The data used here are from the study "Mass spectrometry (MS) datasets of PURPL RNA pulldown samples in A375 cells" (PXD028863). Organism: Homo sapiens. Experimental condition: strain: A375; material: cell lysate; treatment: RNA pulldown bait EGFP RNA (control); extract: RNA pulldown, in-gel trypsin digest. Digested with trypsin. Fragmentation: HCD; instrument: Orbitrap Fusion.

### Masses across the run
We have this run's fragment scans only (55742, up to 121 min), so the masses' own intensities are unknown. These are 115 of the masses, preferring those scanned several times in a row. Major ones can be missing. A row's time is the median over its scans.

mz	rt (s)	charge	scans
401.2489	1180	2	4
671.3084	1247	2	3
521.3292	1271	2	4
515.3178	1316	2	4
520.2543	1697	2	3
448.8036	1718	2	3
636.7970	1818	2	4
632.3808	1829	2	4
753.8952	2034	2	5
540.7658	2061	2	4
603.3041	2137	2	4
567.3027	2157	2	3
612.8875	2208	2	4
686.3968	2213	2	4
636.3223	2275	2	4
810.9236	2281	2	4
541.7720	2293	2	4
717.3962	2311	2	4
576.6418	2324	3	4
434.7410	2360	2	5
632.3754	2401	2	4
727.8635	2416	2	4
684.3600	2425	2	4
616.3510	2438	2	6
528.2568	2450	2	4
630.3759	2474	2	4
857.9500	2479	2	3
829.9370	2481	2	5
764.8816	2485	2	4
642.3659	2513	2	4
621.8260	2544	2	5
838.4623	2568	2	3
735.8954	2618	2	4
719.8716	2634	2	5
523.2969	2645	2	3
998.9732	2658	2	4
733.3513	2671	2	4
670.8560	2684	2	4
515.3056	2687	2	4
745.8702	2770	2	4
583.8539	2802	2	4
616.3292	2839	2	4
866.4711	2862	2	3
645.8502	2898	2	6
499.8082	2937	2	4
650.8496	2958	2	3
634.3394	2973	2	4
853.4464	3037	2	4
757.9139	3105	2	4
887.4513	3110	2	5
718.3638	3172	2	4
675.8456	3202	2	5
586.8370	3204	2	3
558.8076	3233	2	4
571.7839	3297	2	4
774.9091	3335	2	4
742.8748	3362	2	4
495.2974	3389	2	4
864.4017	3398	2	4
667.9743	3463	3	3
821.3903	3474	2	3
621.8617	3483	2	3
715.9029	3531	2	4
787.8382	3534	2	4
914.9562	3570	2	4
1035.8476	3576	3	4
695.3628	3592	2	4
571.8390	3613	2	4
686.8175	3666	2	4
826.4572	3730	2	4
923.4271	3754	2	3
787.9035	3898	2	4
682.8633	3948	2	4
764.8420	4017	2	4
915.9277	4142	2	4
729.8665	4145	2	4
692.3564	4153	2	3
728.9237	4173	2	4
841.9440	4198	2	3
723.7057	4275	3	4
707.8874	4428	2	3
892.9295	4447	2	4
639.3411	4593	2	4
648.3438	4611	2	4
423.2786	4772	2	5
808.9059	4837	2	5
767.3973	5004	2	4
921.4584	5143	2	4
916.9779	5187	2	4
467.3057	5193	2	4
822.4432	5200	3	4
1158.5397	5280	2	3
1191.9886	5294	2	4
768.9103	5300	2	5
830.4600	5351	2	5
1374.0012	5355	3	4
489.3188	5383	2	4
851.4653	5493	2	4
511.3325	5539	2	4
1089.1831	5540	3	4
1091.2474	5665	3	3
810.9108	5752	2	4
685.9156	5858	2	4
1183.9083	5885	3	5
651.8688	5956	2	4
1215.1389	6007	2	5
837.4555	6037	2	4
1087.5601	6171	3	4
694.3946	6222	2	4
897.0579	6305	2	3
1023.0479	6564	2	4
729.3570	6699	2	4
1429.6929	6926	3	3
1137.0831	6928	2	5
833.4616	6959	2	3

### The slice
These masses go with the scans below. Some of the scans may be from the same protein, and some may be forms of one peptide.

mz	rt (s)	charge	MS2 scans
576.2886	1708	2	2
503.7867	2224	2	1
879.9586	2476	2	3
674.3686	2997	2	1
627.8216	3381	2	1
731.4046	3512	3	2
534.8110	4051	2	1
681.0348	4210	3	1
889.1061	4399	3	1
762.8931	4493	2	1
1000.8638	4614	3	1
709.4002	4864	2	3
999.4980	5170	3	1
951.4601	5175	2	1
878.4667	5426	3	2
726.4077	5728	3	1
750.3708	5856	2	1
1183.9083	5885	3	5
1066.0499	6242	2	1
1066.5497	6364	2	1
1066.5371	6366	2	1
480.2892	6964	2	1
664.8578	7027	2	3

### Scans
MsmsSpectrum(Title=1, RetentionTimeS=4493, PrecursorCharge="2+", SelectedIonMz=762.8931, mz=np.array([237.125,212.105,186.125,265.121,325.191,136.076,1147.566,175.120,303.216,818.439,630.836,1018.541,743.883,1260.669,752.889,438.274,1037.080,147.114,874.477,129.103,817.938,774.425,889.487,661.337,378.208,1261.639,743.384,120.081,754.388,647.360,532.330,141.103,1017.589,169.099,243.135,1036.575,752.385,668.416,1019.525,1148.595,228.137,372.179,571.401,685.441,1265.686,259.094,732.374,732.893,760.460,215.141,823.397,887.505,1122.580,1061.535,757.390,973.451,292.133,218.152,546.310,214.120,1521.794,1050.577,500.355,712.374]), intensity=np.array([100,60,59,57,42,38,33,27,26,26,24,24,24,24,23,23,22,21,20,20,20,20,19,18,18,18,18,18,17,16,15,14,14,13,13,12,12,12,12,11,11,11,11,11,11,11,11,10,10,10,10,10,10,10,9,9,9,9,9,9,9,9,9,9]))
Assigned peaks: [(237.125, "a2"), (265.121, "b2"), (136.076, "Imm-Y"), (1147.566, "y9"), (630.836, "y10^2"), (1018.541, "y8"), (1260.669, "y10"), (147.114, "y1"), (129.103, "y1-H2O"), (889.487, "y7"), (378.208, "b3"), (754.388, "p-NH3^2"), (647.360, "y5"), (532.330, "y4"), (372.179, "int(LEE)"), (218.152, "y2"), (712.374, "y11^2")]
Potential peptides:
1) TYLEEELDKWAK (prob. 0.99)
Source protein: Kynureninase (KYNU, Q16719)

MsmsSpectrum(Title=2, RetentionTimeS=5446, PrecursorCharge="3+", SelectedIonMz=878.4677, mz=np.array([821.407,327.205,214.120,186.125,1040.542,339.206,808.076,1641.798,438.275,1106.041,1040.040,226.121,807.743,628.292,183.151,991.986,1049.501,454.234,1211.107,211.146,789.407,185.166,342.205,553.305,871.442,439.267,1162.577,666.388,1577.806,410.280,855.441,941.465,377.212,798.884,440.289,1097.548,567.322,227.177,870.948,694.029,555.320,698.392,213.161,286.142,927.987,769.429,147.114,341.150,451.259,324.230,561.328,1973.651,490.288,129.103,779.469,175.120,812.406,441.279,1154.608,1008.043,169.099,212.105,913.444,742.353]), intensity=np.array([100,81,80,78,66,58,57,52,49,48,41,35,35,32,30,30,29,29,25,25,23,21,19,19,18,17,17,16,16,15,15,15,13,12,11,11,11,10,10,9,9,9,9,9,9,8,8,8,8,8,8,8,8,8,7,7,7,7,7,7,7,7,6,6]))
Assigned peaks: [(821.407, "y17^2"), (327.205, "b3"), (214.120, "b2"), (186.125, "a2"), (1040.542, "y21^2 13C"), (339.206, "int(PQL)"), (1641.798, "y17"), (438.275, "int(PQLV)"), (1040.040, "y21^2"), (454.234, "int(LDPQ)"), (789.407, "y17-CH4SO^2"), (342.205, "int(LLD)"), (1577.806, "y17-CH4SO"), (377.212, "y3"), (440.289, "b4"), (1097.548, "y22^2"), (870.948, "y18^2"), (555.320, "b5"), (698.392, "y6"), (769.429, "y7"), (147.114, "y1"), (341.150, "int(DPQ)"), (561.328, "y5"), (490.288, "y4"), (129.103, "y1-H2O"), (812.406, "y17-H2O^2"), (1008.043, "y21-CH4SO^2"), (212.105, "int(PGG)")]
Potential peptides:
1) NVLLDPQLVPGGGASEM[Oxidation]AVAHALTEK (prob. 0.40)
Source protein: T-complex protein 1 subunit gamma (CCT3, P49368), if the peptide is right

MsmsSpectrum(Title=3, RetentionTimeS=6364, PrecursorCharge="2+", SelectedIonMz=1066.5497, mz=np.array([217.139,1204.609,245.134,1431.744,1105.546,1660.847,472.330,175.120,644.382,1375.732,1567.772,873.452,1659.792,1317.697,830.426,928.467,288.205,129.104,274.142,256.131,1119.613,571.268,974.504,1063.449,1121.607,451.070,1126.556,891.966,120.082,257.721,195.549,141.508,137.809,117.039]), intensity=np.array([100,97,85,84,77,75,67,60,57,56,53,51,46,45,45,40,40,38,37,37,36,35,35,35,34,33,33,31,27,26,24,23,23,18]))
Assigned peaks: [(217.139, "a2"), (1204.609, "y11"), (245.134, "b2"), (1431.744, "y14"), (1105.546, "y10"), (472.330, "y4"), (175.120, "y1"), (644.382, "y6"), (873.452, "y8"), (1317.697, "y12"), (830.426, "y16^2"), (928.467, "b9"), (288.205, "y2"), (974.504, "y9")]
Potential peptides:
1) MLLDPMGGIVMTNDGN[Deamidated]AILR (prob. 0.90)
Source protein: T-complex protein 1 subunit gamma (CCT3, P49368)

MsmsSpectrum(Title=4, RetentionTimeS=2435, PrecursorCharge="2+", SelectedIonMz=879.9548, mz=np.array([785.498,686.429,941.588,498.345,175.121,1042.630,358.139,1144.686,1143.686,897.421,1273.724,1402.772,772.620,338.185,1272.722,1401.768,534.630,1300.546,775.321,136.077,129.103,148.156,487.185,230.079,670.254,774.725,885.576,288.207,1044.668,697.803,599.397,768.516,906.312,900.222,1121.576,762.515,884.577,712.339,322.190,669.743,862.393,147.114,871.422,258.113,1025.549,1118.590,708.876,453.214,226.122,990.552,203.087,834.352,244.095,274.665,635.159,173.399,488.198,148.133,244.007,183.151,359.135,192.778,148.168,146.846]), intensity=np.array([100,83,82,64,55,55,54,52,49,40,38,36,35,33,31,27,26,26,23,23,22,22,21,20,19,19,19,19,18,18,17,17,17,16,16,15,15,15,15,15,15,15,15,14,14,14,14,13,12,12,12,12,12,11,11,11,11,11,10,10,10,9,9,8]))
Assigned peaks: [(785.498, "y7"), (686.429, "y6"), (941.588, "y9"), (498.345, "y4"), (175.121, "y1"), (1042.630, "y10"), (358.139, "b3"), (1144.686, "y11 13C"), (1143.686, "y11"), (1273.724, "y12 13C"), (1402.772, "y13 13C"), (1272.722, "y12"), (1401.768, "y13"), (487.185, "b4"), (230.079, "b2"), (288.207, "y2"), (599.397, "y5"), (884.577, "y8"), (258.113, "int(QE)"), (244.095, "int(DQ)")]
Potential peptides:
1) NDQEETTGVVSTPLIR (prob. 0.99)
Source protein: HLA class II histocompatibility antigen, DQ beta 1 chain (HLA-DQB1, P01920)

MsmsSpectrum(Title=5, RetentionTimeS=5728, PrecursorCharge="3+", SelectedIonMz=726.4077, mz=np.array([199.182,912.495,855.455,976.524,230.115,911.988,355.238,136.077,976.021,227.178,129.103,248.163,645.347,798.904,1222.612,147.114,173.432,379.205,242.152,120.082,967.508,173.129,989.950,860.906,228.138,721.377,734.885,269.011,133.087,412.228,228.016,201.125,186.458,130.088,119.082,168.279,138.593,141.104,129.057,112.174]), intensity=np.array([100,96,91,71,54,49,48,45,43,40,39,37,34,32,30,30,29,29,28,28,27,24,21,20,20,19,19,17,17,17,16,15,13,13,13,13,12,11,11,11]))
Assigned peaks: [(199.182, "a2"), (912.495, "y15^2 13C"), (855.455, "y14^2"), (976.524, "y16^2 13C"), (911.988, "y15^2"), (355.238, "b3"), (136.077, "Imm-Y"), (976.021, "y16^2"), (227.178, "b2"), (129.103, "y1-H2O"), (248.163, "y2"), (798.904, "y13^2"), (147.114, "y1"), (379.205, "y3"), (242.152, "int(LQ)"), (967.508, "y16-NH3^2"), (173.129, "int(LS-CO)"), (734.885, "b12-NH3^2"), (201.125, "int(LS)"), (130.088, "y1-NH3")]
Potential peptides:
1) LLQIIERYPEETLSLMTK (prob. 0.90)
Source protein: DNA-dependent protein kinase catalytic subunit (PRKDC, P78527)

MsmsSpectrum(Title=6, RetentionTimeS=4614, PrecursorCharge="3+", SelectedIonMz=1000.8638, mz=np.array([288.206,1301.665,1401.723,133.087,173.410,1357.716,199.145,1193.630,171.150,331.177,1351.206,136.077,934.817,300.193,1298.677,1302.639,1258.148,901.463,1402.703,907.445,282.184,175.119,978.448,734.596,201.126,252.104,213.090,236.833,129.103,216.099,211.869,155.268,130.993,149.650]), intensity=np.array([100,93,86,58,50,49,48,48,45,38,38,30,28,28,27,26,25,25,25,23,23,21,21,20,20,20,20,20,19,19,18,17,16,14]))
Assigned peaks: [(288.206, "y2"), (1301.665, "y21^2"), (1401.723, "y23^2"), (199.145, "b2"), (1193.630, "b10-NH3"), (171.150, "a2"), (1351.206, "y22^2"), (136.077, "Imm-Y"), (934.817, "y23^3"), (300.193, "b3"), (1258.148, "y20^2"), (282.184, "b3-H2O"), (175.119, "y1"), (201.126, "int(VT)"), (216.099, "int(SQ)")]
Potential peptides:
1) VVTVSEYYLRPVSQQEFDKN[Deamidated]TLDLR (prob. 0.45)
2) VVTVSEYYLRPVSQQ[Deamidated]EFDKNTLDLR (prob. 0.20)
3) VVTVSEYYLRPVSQ[Deamidated]QEFDKNTLDLR (prob. 0.20)
Source protein: G-patch domain and KOW motifs-containing protein (GPKOW, Q92917)

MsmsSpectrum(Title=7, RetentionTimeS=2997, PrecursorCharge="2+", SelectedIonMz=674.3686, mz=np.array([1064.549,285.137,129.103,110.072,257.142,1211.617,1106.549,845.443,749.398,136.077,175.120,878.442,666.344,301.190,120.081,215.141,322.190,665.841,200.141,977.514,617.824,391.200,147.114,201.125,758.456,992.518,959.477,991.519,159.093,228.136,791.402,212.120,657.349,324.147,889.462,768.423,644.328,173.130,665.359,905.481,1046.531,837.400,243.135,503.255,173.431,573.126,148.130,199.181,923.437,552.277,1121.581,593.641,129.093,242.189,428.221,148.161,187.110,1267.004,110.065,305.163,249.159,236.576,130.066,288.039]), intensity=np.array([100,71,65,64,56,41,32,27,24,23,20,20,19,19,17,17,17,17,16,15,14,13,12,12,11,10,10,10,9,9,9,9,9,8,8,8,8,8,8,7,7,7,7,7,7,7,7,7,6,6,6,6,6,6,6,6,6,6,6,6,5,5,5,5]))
Assigned peaks: [(129.103, "y1-H2O"), (1106.549, "y10"), (301.190, "y3"), (120.081, "Imm-F"), (617.824, "y11^2"), (147.114, "y1"), (992.518, "y9 13C"), (991.519, "y9"), (791.402, "y7"), (644.328, "y6"), (665.359, "p-H2O^2"), (242.189, "b2")]
Potential peptides:
1) LKDSLFDLDGPK (prob. 0.90)
Source protein: PHD finger protein 23 (PHF23, Q9BUL5)
Likely also present: HFSVEGQLEFR, charge 2, m/z 674.84; its peaks: y1 175.120, b2 285.137, y2 322.190, y6 749.398, y7 878.442, y8 977.514, y9 1064.549, y10 1211.617

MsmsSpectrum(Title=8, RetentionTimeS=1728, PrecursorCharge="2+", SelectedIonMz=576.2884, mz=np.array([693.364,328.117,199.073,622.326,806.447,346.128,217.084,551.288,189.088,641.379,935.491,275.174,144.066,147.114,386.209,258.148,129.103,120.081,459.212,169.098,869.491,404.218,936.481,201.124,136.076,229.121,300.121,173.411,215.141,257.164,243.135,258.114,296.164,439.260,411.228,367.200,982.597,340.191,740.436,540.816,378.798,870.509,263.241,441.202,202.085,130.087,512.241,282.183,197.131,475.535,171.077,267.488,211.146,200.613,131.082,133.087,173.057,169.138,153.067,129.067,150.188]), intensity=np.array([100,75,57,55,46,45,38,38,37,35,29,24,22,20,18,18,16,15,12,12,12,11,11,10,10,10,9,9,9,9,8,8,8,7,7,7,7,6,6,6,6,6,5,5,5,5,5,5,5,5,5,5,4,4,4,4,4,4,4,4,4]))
Assigned peaks: [(693.364, "y6"), (328.117, "b3-H2O"), (199.073, "b2-H2O"), (806.447, "y7"), (346.128, "b3"), (217.084, "b2"), (189.088, "a2"), (935.491, "y8"), (147.114, "y1"), (129.103, "y1-H2O"), (459.212, "b4"), (201.124, "y2-NH3"), (215.141, "int(EI-CO)"), (243.135, "int(EI)"), (441.202, "b4-H2O"), (130.087, "y1-NH3")]
Potential peptides:
1) SEEIKMSEAK (prob. 0.90)
Source protein: Titin (TTN, Q8WZ42)

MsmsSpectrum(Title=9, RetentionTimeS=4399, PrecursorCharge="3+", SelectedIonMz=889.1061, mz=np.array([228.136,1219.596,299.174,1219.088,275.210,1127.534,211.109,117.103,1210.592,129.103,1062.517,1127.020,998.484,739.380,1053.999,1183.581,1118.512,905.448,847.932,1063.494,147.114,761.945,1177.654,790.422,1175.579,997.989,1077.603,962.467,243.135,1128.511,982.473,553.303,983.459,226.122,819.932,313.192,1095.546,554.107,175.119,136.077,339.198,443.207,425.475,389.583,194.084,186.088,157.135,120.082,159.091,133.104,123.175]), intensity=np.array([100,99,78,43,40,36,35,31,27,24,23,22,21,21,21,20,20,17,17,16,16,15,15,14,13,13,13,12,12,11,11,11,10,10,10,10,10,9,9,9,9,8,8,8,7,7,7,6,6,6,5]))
Assigned peaks: [(228.136, "b2"), (1219.596, "y21^2 13C"), (299.174, "b3"), (1219.088, "y21^2"), (211.109, "b2-NH3"), (1210.592, "y10"), (1183.581, "y20^2"), (982.473, "y8"), (175.119, "y1"), (159.091, "Imm-W")]
Potential peptides:
1) NLASIGEKWEDPNVEDQHKNQGR isolated at M+1 (prob. 0.60)
Source protein: Zinc finger protein 791 (ZNF791, Q3KP31), if the peptide is right

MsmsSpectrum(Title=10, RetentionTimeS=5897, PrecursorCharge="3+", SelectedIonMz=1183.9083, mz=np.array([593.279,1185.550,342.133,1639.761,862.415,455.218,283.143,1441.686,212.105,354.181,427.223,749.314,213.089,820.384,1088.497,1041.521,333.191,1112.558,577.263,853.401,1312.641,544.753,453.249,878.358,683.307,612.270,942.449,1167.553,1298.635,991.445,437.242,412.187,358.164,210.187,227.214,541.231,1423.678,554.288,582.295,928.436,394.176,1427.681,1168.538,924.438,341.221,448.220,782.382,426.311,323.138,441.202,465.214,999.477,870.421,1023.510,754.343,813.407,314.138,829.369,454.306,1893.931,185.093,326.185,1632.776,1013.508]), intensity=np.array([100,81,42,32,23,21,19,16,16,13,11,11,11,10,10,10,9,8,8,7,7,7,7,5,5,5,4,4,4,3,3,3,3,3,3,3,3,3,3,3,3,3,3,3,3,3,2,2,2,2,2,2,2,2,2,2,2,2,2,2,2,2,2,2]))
Assigned peaks: [(427.223, "y7^2"), (1312.641, "y11"), (1167.553, "b10"), (358.164, "b3")]
Potential peptides:
1) VEEKPPNPM[Oxidation]EGMTEEQKEHEAMKLVTMFDK isolated at M+1 (prob. 0.20)
2) VEEKPPNPMEGMTEEQKEHEAMKLVTM[Oxidation]FDK isolated at M+1 (prob. 0.05)
3) VEEKPPNPMEGMTEEQKEHEAM[Oxidation]KLVTMFDK isolated at M+1 (prob. 0.05)
Source protein: Chaperone Ric-8A (RIC8A, Q9NPQ8), if the peptide is right

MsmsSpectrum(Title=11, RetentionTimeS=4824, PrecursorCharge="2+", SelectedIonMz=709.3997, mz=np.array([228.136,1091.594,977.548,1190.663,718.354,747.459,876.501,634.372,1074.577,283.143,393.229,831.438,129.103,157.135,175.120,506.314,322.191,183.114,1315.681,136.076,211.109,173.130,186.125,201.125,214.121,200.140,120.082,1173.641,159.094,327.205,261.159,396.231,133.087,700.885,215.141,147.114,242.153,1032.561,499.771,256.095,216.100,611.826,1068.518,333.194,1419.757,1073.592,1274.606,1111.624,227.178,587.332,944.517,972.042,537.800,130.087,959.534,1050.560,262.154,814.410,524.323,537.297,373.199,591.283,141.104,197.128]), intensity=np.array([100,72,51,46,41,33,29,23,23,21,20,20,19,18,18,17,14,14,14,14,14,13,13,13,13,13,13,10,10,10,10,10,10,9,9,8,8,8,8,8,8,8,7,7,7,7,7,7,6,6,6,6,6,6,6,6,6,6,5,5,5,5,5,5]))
Assigned peaks: [(228.136, "b3"), (1091.594, "y9"), (1190.663, "y10"), (175.120, "y1"), (214.121, "int(GGV)"), (200.140, "a3"), (120.082, "Imm-F"), (1173.641, "y10-NH3"), (327.205, "b4"), (700.885, "p-NH3^2"), (1073.592, "y9-H2O"), (944.517, "y8"), (537.800, "y9-H2O^2 13C"), (537.297, "y9-H2O^2")]
Potential peptides:
1) IGGVFQDLVVNTR (prob. 0.90)
Source protein: Piwi-like protein 3 (PIWIL3, Q7Z3Z3)

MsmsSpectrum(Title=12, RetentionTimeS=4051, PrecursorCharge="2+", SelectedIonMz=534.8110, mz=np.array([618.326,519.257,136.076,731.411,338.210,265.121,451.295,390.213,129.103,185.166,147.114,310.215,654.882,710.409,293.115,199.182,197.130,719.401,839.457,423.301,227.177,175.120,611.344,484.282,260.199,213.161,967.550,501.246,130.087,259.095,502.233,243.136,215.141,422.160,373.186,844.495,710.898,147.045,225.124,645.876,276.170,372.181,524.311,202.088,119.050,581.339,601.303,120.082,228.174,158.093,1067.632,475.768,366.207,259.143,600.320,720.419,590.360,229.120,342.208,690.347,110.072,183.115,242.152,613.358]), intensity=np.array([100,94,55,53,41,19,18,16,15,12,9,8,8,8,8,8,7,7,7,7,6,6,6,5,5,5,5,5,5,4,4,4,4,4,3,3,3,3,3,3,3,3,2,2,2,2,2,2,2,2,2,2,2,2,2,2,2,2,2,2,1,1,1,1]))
Assigned peaks: [(731.411, "y7"), (338.210, "b3"), (310.215, "a3"), (197.130, "a2"), (175.120, "y1"), (844.495, "y8"), (225.124, "b2"), (158.093, "y1-NH3"), (366.207, "y7^2")]
Potential peptides:
1) [Gln->pyro-Glu]-QLLPSTATVR (prob. 0.80)
Source protein: Protein bassoon (BSN, Q9UPA5), if the peptide is right
Likely also present: YEEIVKEVSTYIK, charge 3, m/z 534.29; its peaks: y1 147.114, y2 260.199, b2 293.115, b3 422.160, y4 524.311, y5 611.344, y6 710.409, y7 839.457, y8 967.550

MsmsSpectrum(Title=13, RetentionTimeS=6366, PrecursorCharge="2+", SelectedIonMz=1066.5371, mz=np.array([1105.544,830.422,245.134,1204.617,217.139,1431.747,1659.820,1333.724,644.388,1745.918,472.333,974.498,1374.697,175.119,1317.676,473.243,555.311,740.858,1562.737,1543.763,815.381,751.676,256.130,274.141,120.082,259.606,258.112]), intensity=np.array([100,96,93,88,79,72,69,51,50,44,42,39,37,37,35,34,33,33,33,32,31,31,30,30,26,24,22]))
The same precursor as scan 3 and at about the same time. Recurring here: that scan's y4, y6, y9, y10, y11, y12, y14 and y16^2.
Assigned peaks: [(1105.544, "y10"), (830.422, "y16^2"), (245.134, "b2"), (1204.617, "y11"), (217.139, "a2"), (1431.747, "y14"), (1659.820, "y16"), (644.388, "y6"), (472.333, "y4"), (974.498, "y9"), (1374.697, "y13"), (175.119, "y1"), (1317.676, "y12"), (473.243, "b4"), (1562.737, "y15"), (815.381, "b8")]
Potential peptides:
1) MLLDPMGGIVMTNDGN[Deamidated]AILR (prob. 0.95)
Source protein: T-complex protein 1 subunit gamma (CCT3, P49368)

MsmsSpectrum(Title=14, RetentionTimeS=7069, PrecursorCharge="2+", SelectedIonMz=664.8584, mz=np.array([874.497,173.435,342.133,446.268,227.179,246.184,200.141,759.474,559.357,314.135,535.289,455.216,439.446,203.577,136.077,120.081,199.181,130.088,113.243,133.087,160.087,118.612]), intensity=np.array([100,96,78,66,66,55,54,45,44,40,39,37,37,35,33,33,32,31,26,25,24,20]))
Assigned peaks: [(342.133, "b3"), (759.474, "y7"), (559.357, "y5"), (314.135, "a3"), (455.216, "b8-NH3^2")]
Potential peptides:
1) EDPPMSLRTVAL (prob. 0.90)
Source protein: Phospholipase B1, membrane-associated (PLB1, Q6P1J6)

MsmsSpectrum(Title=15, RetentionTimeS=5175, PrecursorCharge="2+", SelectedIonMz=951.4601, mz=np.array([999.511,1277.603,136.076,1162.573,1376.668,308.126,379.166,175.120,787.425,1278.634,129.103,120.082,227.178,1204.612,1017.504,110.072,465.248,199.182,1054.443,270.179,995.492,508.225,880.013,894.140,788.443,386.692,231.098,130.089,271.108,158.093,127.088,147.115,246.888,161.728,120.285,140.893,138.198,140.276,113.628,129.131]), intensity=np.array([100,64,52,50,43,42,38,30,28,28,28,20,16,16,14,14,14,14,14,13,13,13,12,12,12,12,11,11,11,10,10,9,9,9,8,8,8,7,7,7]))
Assigned peaks: [(999.511, "y8"), (1277.603, "y10"), (136.076, "Imm-Y"), (1162.573, "y9"), (1376.668, "y11"), (308.126, "b3"), (379.166, "b4"), (175.120, "y1"), (787.425, "y6"), (120.082, "Imm-F"), (508.225, "b5-H2O"), (158.093, "y1-NH3")]
Potential peptides:
1) SGYAFVDYPDQNWAIR (prob. 0.90)
Source protein: Insulin-like growth factor 2 mRNA-binding protein 2 (IGF2BP2, Q9Y6M1)

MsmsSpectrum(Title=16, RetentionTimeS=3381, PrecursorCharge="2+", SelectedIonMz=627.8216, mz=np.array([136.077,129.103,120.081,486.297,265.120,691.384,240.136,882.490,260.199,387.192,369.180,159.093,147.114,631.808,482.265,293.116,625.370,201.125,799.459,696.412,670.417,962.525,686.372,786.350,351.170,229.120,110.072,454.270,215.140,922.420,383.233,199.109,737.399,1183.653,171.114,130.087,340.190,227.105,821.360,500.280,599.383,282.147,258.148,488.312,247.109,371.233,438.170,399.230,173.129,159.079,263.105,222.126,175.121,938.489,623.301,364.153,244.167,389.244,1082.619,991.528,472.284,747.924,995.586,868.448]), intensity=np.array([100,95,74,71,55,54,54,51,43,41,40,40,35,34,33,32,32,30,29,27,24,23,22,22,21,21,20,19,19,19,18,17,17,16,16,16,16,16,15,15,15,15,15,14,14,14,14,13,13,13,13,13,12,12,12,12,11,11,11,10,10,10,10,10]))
Assigned peaks: [(136.077, "Imm-Y"), (129.103, "y1-H2O"), (486.297, "y4"), (265.120, "a2"), (260.199, "y2"), (147.114, "y1"), (293.116, "b2"), (799.459, "y7"), (670.417, "y6"), (962.525, "y8"), (130.087, "y1-NH3"), (340.190, "int(LPE)"), (599.383, "y5"), (371.233, "y3-H2O"), (438.170, "b3-H2O"), (364.153, "int(YEA)"), (389.244, "y3")]
Potential peptides:
1) EYYEALPELK (prob. 0.99)
Source protein: Glycogen phosphorylase, liver form (PYGL, P06737)

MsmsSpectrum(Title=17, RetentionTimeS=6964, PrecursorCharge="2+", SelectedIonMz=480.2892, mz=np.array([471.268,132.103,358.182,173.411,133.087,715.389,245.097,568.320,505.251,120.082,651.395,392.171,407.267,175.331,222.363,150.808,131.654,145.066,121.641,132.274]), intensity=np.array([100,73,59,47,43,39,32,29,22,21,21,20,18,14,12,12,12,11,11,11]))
Assigned peaks: [(471.268, "b4"), (132.103, "y1"), (358.182, "b3"), (715.389, "b6"), (245.097, "b2"), (568.320, "b5"), (120.082, "Imm-F"), (651.395, "b6-CH4SO"), (407.267, "b4-CH4SO")]
Potential peptides:
1) M[Oxidation]PIIPFLL (prob. 0.99)
Source protein: Very-long-chain enoyl-CoA reductase (TECR, Q9NZ01)

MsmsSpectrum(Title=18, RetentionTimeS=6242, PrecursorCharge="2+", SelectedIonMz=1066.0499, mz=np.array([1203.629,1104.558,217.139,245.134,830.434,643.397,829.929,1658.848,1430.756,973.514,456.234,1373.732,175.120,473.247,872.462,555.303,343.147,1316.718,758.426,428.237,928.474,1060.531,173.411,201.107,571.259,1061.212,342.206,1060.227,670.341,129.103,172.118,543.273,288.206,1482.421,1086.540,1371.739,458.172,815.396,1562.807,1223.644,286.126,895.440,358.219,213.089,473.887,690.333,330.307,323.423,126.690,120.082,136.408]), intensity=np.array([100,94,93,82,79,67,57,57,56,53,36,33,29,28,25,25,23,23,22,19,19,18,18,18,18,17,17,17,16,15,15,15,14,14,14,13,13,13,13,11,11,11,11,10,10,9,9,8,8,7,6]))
Against scan 13, this peptide measures about 0.97 Da lighter. Shared peaks include that scan's b2, b4, b8 and y1. Shifted by that mass: that scan's y9 to 973.514, y10 to 1104.558, y11 to 1203.629, y12 to 1316.718, y13 to 1373.732.
Assigned peaks: [(1203.629, "y11"), (1104.558, "y10"), (217.139, "a2"), (245.134, "b2"), (830.434, "y16^2 13C"), (643.397, "y6"), (829.929, "y16^2"), (1658.848, "y16"), (1430.756, "y14"), (973.514, "y9"), (456.234, "int(PMGGI)"), (1373.732, "y13"), (175.120, "y1"), (473.247, "b4"), (872.462, "y8"), (555.303, "int(PMGGIV)"), (343.147, "int(PMGG)"), (1316.718, "y12"), (758.426, "y7"), (928.474, "b9"), (342.206, "int(LLD)"), (288.206, "y2"), (1086.540, "y10-H2O"), (815.396, "b8"), (286.126, "int(PMG)"), (358.219, "b3"), (213.089, "int(DP)")]
Potential peptides:
1) MLLDPMGGIVMTNDGNAILR (prob. 0.99)
Source protein: T-complex protein 1 subunit gamma (CCT3, P49368)

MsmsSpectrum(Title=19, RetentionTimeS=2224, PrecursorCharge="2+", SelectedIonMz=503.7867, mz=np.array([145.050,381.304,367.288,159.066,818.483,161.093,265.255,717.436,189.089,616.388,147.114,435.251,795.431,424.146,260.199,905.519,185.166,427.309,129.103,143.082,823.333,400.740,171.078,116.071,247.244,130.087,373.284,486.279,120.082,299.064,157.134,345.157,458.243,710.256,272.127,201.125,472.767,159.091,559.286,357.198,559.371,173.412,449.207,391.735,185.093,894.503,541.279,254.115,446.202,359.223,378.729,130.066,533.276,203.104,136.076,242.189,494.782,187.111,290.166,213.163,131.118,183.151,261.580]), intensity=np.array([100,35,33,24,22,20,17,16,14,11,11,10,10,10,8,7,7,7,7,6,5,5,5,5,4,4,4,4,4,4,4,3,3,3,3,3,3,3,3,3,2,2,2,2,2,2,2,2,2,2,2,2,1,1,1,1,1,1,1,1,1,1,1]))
Assigned peaks: [(818.483, "y7"), (161.093, "a2"), (189.089, "b2"), (147.114, "y1"), (260.199, "y2"), (905.519, "y8"), (129.103, "y1-H2O"), (400.740, "y7-H2O^2"), (171.078, "b2-H2O"), (130.087, "y1-NH3"), (120.082, "Imm-F"), (242.189, "y2-H2O"), (494.782, "p-H2O^2")]
Potential peptides:
1) TSKPDAFIK (prob. 0.95)
Source protein: Androglobin (ADGB, Q8N7X0)

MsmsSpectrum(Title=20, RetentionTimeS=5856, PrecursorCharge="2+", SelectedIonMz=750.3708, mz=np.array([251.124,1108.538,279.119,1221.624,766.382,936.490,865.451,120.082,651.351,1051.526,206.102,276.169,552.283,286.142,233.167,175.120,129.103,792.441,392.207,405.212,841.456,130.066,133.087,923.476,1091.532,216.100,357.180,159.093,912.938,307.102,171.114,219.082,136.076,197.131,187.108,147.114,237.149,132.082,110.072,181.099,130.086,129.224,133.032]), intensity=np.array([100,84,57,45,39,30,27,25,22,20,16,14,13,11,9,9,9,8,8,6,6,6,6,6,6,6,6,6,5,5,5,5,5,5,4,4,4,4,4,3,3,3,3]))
Assigned peaks: [(251.124, "a2"), (1108.538, "y10"), (279.119, "b2"), (1221.624, "y11"), (766.382, "y6"), (936.490, "y8"), (865.451, "y7"), (120.082, "Imm-F"), (651.351, "y5"), (1051.526, "y9"), (276.169, "y2"), (552.283, "y4"), (286.142, "int(LGD)"), (175.120, "y1"), (392.207, "b3"), (405.212, "y3"), (357.180, "int(LGDA)"), (171.114, "int(LG)")]
Potential peptides:
1) MFLGDAVDVFETR (prob. 0.99)
Source protein: Nucleoporin p58/p45 (NUP58, Q9BVL2)

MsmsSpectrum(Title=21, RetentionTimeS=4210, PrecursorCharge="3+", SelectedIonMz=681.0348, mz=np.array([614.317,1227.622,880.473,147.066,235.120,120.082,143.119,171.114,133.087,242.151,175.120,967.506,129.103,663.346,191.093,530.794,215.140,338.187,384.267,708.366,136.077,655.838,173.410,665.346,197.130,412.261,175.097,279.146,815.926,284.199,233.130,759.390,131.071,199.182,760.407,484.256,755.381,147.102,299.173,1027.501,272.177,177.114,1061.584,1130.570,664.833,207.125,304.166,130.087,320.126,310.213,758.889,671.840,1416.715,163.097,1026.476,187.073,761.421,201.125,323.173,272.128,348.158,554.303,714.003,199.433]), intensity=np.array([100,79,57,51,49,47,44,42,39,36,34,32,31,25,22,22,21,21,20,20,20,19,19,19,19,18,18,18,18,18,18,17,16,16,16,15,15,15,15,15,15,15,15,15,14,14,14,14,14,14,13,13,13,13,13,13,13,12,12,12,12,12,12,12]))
Assigned peaks: [(614.317, "y10^2"), (1227.622, "y10"), (880.473, "y7"), (143.119, "a2"), (171.114, "b2"), (242.151, "int(LGA)"), (175.120, "y1"), (967.506, "y8"), (136.077, "Imm-Y"), (655.838, "y11-H2O^2"), (665.346, "y5-NH3"), (412.261, "b5"), (284.199, "b3"), (759.390, "y13^2 13C"), (484.256, "y8^2"), (1130.570, "y9"), (664.833, "y11^2"), (304.166, "y2"), (758.889, "y13^2"), (348.158, "int(PYS)"), (554.303, "y4")]
Potential peptides:
1) GLLGALTSTPYSPTQHLER (prob. 0.99)
Source protein: CYFIP-related Rac1 interactor B (CYRIB, Q9NUQ9)

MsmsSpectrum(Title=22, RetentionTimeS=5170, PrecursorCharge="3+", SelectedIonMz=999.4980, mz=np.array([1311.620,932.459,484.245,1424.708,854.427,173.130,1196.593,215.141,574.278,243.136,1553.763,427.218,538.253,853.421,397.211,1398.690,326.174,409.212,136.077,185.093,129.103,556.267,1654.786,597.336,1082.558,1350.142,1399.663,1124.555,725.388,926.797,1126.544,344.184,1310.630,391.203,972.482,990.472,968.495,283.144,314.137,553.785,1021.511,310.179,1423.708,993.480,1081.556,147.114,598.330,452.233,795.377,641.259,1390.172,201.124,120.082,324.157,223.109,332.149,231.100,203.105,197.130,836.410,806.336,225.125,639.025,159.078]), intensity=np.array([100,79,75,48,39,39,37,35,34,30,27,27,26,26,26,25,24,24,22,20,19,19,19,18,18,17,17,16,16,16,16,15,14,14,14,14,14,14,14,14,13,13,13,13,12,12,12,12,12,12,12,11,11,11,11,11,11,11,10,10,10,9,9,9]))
Assigned peaks: [(932.459, "y25^3"), (173.130, "a2"), (136.077, "Imm-Y"), (1021.511, "y18^2"), (993.480, "p-NH3^3"), (201.124, "b2"), (120.082, "Imm-F"), (324.157, "y3"), (223.109, "y2"), (836.410, "y14^2")]
Potential peptides:
1) SLPGQNEDLVLTGYQVDKNKDDELTGF isolated at M+1 (prob. 0.20)
2) SLPGQ[Deamidated]NEDLVLTGYQVDKNKDDELTGF (prob. 0.20)
3) SLPGQN[Deamidated]EDLVLTGYQVDKNKDDELTGF (prob. 0.10)
Source protein: Cystatin-A (CSTA, P01040), if the peptide is right

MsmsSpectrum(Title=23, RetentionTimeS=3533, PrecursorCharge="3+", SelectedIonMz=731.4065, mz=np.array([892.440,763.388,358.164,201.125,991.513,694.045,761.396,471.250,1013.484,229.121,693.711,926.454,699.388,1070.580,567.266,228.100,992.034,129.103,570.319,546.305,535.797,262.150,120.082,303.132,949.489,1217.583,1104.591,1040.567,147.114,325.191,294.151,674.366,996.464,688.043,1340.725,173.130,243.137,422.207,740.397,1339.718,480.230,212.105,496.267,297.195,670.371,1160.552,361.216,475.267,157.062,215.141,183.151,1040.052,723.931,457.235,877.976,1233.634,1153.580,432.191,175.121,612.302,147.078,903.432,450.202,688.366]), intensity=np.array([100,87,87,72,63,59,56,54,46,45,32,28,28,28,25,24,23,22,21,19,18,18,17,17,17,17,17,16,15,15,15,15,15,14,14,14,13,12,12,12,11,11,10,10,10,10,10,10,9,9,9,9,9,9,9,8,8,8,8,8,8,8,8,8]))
Assigned peaks: [(991.513, "y19^2"), (694.045, "y20^3 13C"), (693.711, "y20^3"), (1070.580, "y9"), (129.103, "y1-H2O"), (535.797, "y9^2"), (1104.591, "b12-H2O"), (147.114, "y1"), (325.191, "b4"), (1340.725, "y12 13C"), (1339.718, "y12"), (297.195, "a4"), (670.371, "y12^2"), (361.216, "y3"), (183.151, "a2"), (1040.052, "y20^2"), (877.976, "y16^2")]
Potential peptides:
1) IPGGLSEAKPATPEIQEIVDK (prob. 0.90)
Source protein: Cystatin-A (CSTA, P01040)

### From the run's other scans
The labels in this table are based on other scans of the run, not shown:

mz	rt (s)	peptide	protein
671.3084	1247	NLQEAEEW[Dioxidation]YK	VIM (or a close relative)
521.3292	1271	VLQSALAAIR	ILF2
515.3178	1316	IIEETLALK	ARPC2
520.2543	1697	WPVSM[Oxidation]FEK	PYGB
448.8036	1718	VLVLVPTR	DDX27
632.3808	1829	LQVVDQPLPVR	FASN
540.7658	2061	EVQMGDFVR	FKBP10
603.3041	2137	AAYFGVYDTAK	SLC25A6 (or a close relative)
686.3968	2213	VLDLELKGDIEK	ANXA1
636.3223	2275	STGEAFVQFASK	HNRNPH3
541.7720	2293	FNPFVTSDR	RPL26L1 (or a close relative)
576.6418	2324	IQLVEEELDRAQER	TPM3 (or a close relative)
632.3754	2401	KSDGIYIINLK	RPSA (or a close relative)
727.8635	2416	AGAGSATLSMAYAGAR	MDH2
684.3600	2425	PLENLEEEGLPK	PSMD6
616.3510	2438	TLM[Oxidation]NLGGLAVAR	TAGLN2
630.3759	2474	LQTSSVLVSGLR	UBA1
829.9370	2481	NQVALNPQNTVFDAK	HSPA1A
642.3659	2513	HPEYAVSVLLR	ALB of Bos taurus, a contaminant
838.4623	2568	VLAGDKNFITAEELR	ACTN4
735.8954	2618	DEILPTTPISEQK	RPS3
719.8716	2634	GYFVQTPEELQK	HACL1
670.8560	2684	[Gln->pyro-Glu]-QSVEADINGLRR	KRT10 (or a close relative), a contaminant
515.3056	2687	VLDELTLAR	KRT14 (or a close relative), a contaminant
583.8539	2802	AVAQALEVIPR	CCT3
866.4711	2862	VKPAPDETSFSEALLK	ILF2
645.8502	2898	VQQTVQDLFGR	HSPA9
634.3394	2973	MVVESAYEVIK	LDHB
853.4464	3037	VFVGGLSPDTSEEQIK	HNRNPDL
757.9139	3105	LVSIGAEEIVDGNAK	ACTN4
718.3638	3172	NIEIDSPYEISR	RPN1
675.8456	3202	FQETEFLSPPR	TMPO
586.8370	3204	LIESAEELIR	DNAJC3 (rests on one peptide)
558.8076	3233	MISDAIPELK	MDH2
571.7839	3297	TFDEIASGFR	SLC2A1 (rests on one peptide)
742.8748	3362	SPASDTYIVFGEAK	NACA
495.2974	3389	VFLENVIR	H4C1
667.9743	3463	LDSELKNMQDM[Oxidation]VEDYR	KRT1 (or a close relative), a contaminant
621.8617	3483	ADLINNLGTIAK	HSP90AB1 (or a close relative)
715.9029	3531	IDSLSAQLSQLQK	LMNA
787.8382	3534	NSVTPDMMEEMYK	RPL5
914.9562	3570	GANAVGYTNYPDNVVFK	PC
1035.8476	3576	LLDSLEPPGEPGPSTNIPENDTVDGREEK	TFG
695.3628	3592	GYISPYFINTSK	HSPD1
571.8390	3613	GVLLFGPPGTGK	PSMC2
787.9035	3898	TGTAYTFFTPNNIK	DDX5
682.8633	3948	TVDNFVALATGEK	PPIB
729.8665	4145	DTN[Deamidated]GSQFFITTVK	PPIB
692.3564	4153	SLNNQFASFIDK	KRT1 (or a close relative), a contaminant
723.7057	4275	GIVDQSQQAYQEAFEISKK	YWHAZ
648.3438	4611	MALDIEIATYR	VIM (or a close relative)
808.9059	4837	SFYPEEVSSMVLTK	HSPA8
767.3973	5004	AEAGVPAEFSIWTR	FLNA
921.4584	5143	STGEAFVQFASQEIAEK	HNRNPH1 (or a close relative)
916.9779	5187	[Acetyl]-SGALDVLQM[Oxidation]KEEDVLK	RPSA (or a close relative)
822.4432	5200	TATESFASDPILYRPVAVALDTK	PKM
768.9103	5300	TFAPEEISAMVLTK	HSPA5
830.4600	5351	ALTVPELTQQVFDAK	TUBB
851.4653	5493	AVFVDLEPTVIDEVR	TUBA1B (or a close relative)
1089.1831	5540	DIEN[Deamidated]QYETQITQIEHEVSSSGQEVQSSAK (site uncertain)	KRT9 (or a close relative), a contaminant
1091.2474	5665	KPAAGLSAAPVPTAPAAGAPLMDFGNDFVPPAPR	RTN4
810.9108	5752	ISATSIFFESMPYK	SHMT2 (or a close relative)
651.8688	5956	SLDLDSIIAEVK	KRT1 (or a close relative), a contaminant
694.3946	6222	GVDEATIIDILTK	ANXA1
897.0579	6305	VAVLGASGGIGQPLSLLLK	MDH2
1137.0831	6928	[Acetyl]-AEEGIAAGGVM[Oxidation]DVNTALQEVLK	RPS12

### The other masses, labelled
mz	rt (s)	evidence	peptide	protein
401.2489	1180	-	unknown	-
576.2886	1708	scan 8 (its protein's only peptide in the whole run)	SEEIKMSEAK	TTN (rests on one peptide)
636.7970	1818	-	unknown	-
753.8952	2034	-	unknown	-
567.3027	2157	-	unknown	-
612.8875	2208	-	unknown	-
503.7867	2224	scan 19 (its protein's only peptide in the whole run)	TSKPDAFIK	ADGB (rests on one peptide)
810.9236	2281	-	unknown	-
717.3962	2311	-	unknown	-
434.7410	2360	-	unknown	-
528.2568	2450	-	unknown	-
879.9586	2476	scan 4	NDQEETTGVVSTPLIR	HLA-DQB1
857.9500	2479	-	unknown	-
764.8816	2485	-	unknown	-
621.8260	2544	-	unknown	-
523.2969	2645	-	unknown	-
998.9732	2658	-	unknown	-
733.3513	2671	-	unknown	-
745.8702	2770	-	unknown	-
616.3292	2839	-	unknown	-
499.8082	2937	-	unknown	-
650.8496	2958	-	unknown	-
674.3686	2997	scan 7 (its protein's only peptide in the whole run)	LKDSLFDLDGPK	PHF23 (rests on one peptide)
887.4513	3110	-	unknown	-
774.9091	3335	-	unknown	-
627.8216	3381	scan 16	EYYEALPELK	PYGL
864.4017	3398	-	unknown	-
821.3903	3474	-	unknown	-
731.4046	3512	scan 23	IPGGLSEAKPATPEIQEIVDK	CSTA
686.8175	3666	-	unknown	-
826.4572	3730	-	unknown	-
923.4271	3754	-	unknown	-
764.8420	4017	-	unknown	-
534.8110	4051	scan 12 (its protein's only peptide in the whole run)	[Gln->pyro-Glu]-QLLPSTATVR (uncertain)	BSN, if the peptide is right (rests on one peptide)
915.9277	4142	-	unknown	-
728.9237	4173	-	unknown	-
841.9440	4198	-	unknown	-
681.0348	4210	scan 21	GLLGALTSTPYSPTQHLER	CYRIB
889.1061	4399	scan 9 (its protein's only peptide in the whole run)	NLASIGEKWEDPNVEDQHKNQGR isolated at M+1 (uncertain)	ZNF791, if the peptide is right (rests on one peptide)
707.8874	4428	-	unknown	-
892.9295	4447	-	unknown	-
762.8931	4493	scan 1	TYLEEELDKWAK	KYNU
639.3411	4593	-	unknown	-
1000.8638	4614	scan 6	VVTVSEYYLRPVSQQEFDKN[Deamidated]TLDLR (site uncertain)	GPKOW
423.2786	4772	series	likely a PEG-type polymer or detergent, in a series 44.026 Da apart in neutral mass	-
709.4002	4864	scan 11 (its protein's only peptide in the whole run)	IGGVFQDLVVNTR	PIWIL3 (rests on one peptide)
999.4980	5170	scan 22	SLPGQNEDLVLTGYQVDKNKDDELTGF isolated at M+1 (only a guess)	CSTA, if the peptide is right
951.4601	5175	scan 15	SGYAFVDYPDQNWAIR	IGF2BP2
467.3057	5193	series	likely a PEG-type polymer or detergent, in a series 44.026 Da apart in neutral mass	-
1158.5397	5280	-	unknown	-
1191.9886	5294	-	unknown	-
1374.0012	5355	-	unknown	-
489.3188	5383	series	likely a PEG-type polymer or detergent, in a series 44.026 Da apart in neutral mass	-
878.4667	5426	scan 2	NVLLDPQLVPGGGASEM[Oxidation]AVAHALTEK (only a guess)	CCT3, if the peptide is right
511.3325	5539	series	likely a PEG-type polymer or detergent, in a series 44.026 Da apart in neutral mass	-
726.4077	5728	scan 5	LLQIIERYPEETLSLMTK	PRKDC
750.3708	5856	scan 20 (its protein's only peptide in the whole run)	MFLGDAVDVFETR	NUP58 (rests on one peptide)
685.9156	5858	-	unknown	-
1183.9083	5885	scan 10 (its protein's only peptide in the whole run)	VEEKPPNPM[Oxidation]EGMTEEQKEHEAMKLVTMFDK isolated at M+1 (only a guess)	RIC8A, if the peptide is right (rests on one peptide)
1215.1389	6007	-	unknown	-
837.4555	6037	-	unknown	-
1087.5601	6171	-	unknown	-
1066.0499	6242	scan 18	MLLDPMGGIVMTNDGNAILR	CCT3
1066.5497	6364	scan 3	MLLDPMGGIVMTNDGN[Deamidated]AILR	CCT3
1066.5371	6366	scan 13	MLLDPMGGIVMTNDGN[Deamidated]AILR	CCT3
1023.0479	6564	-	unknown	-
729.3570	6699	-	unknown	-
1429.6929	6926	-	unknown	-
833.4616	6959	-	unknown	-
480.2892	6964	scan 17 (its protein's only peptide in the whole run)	M[Oxidation]PIIPFLL	TECR (rests on one peptide)
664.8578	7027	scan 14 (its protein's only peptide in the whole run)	EDPPMSLRTVAL	PLB1 (rests on one peptide)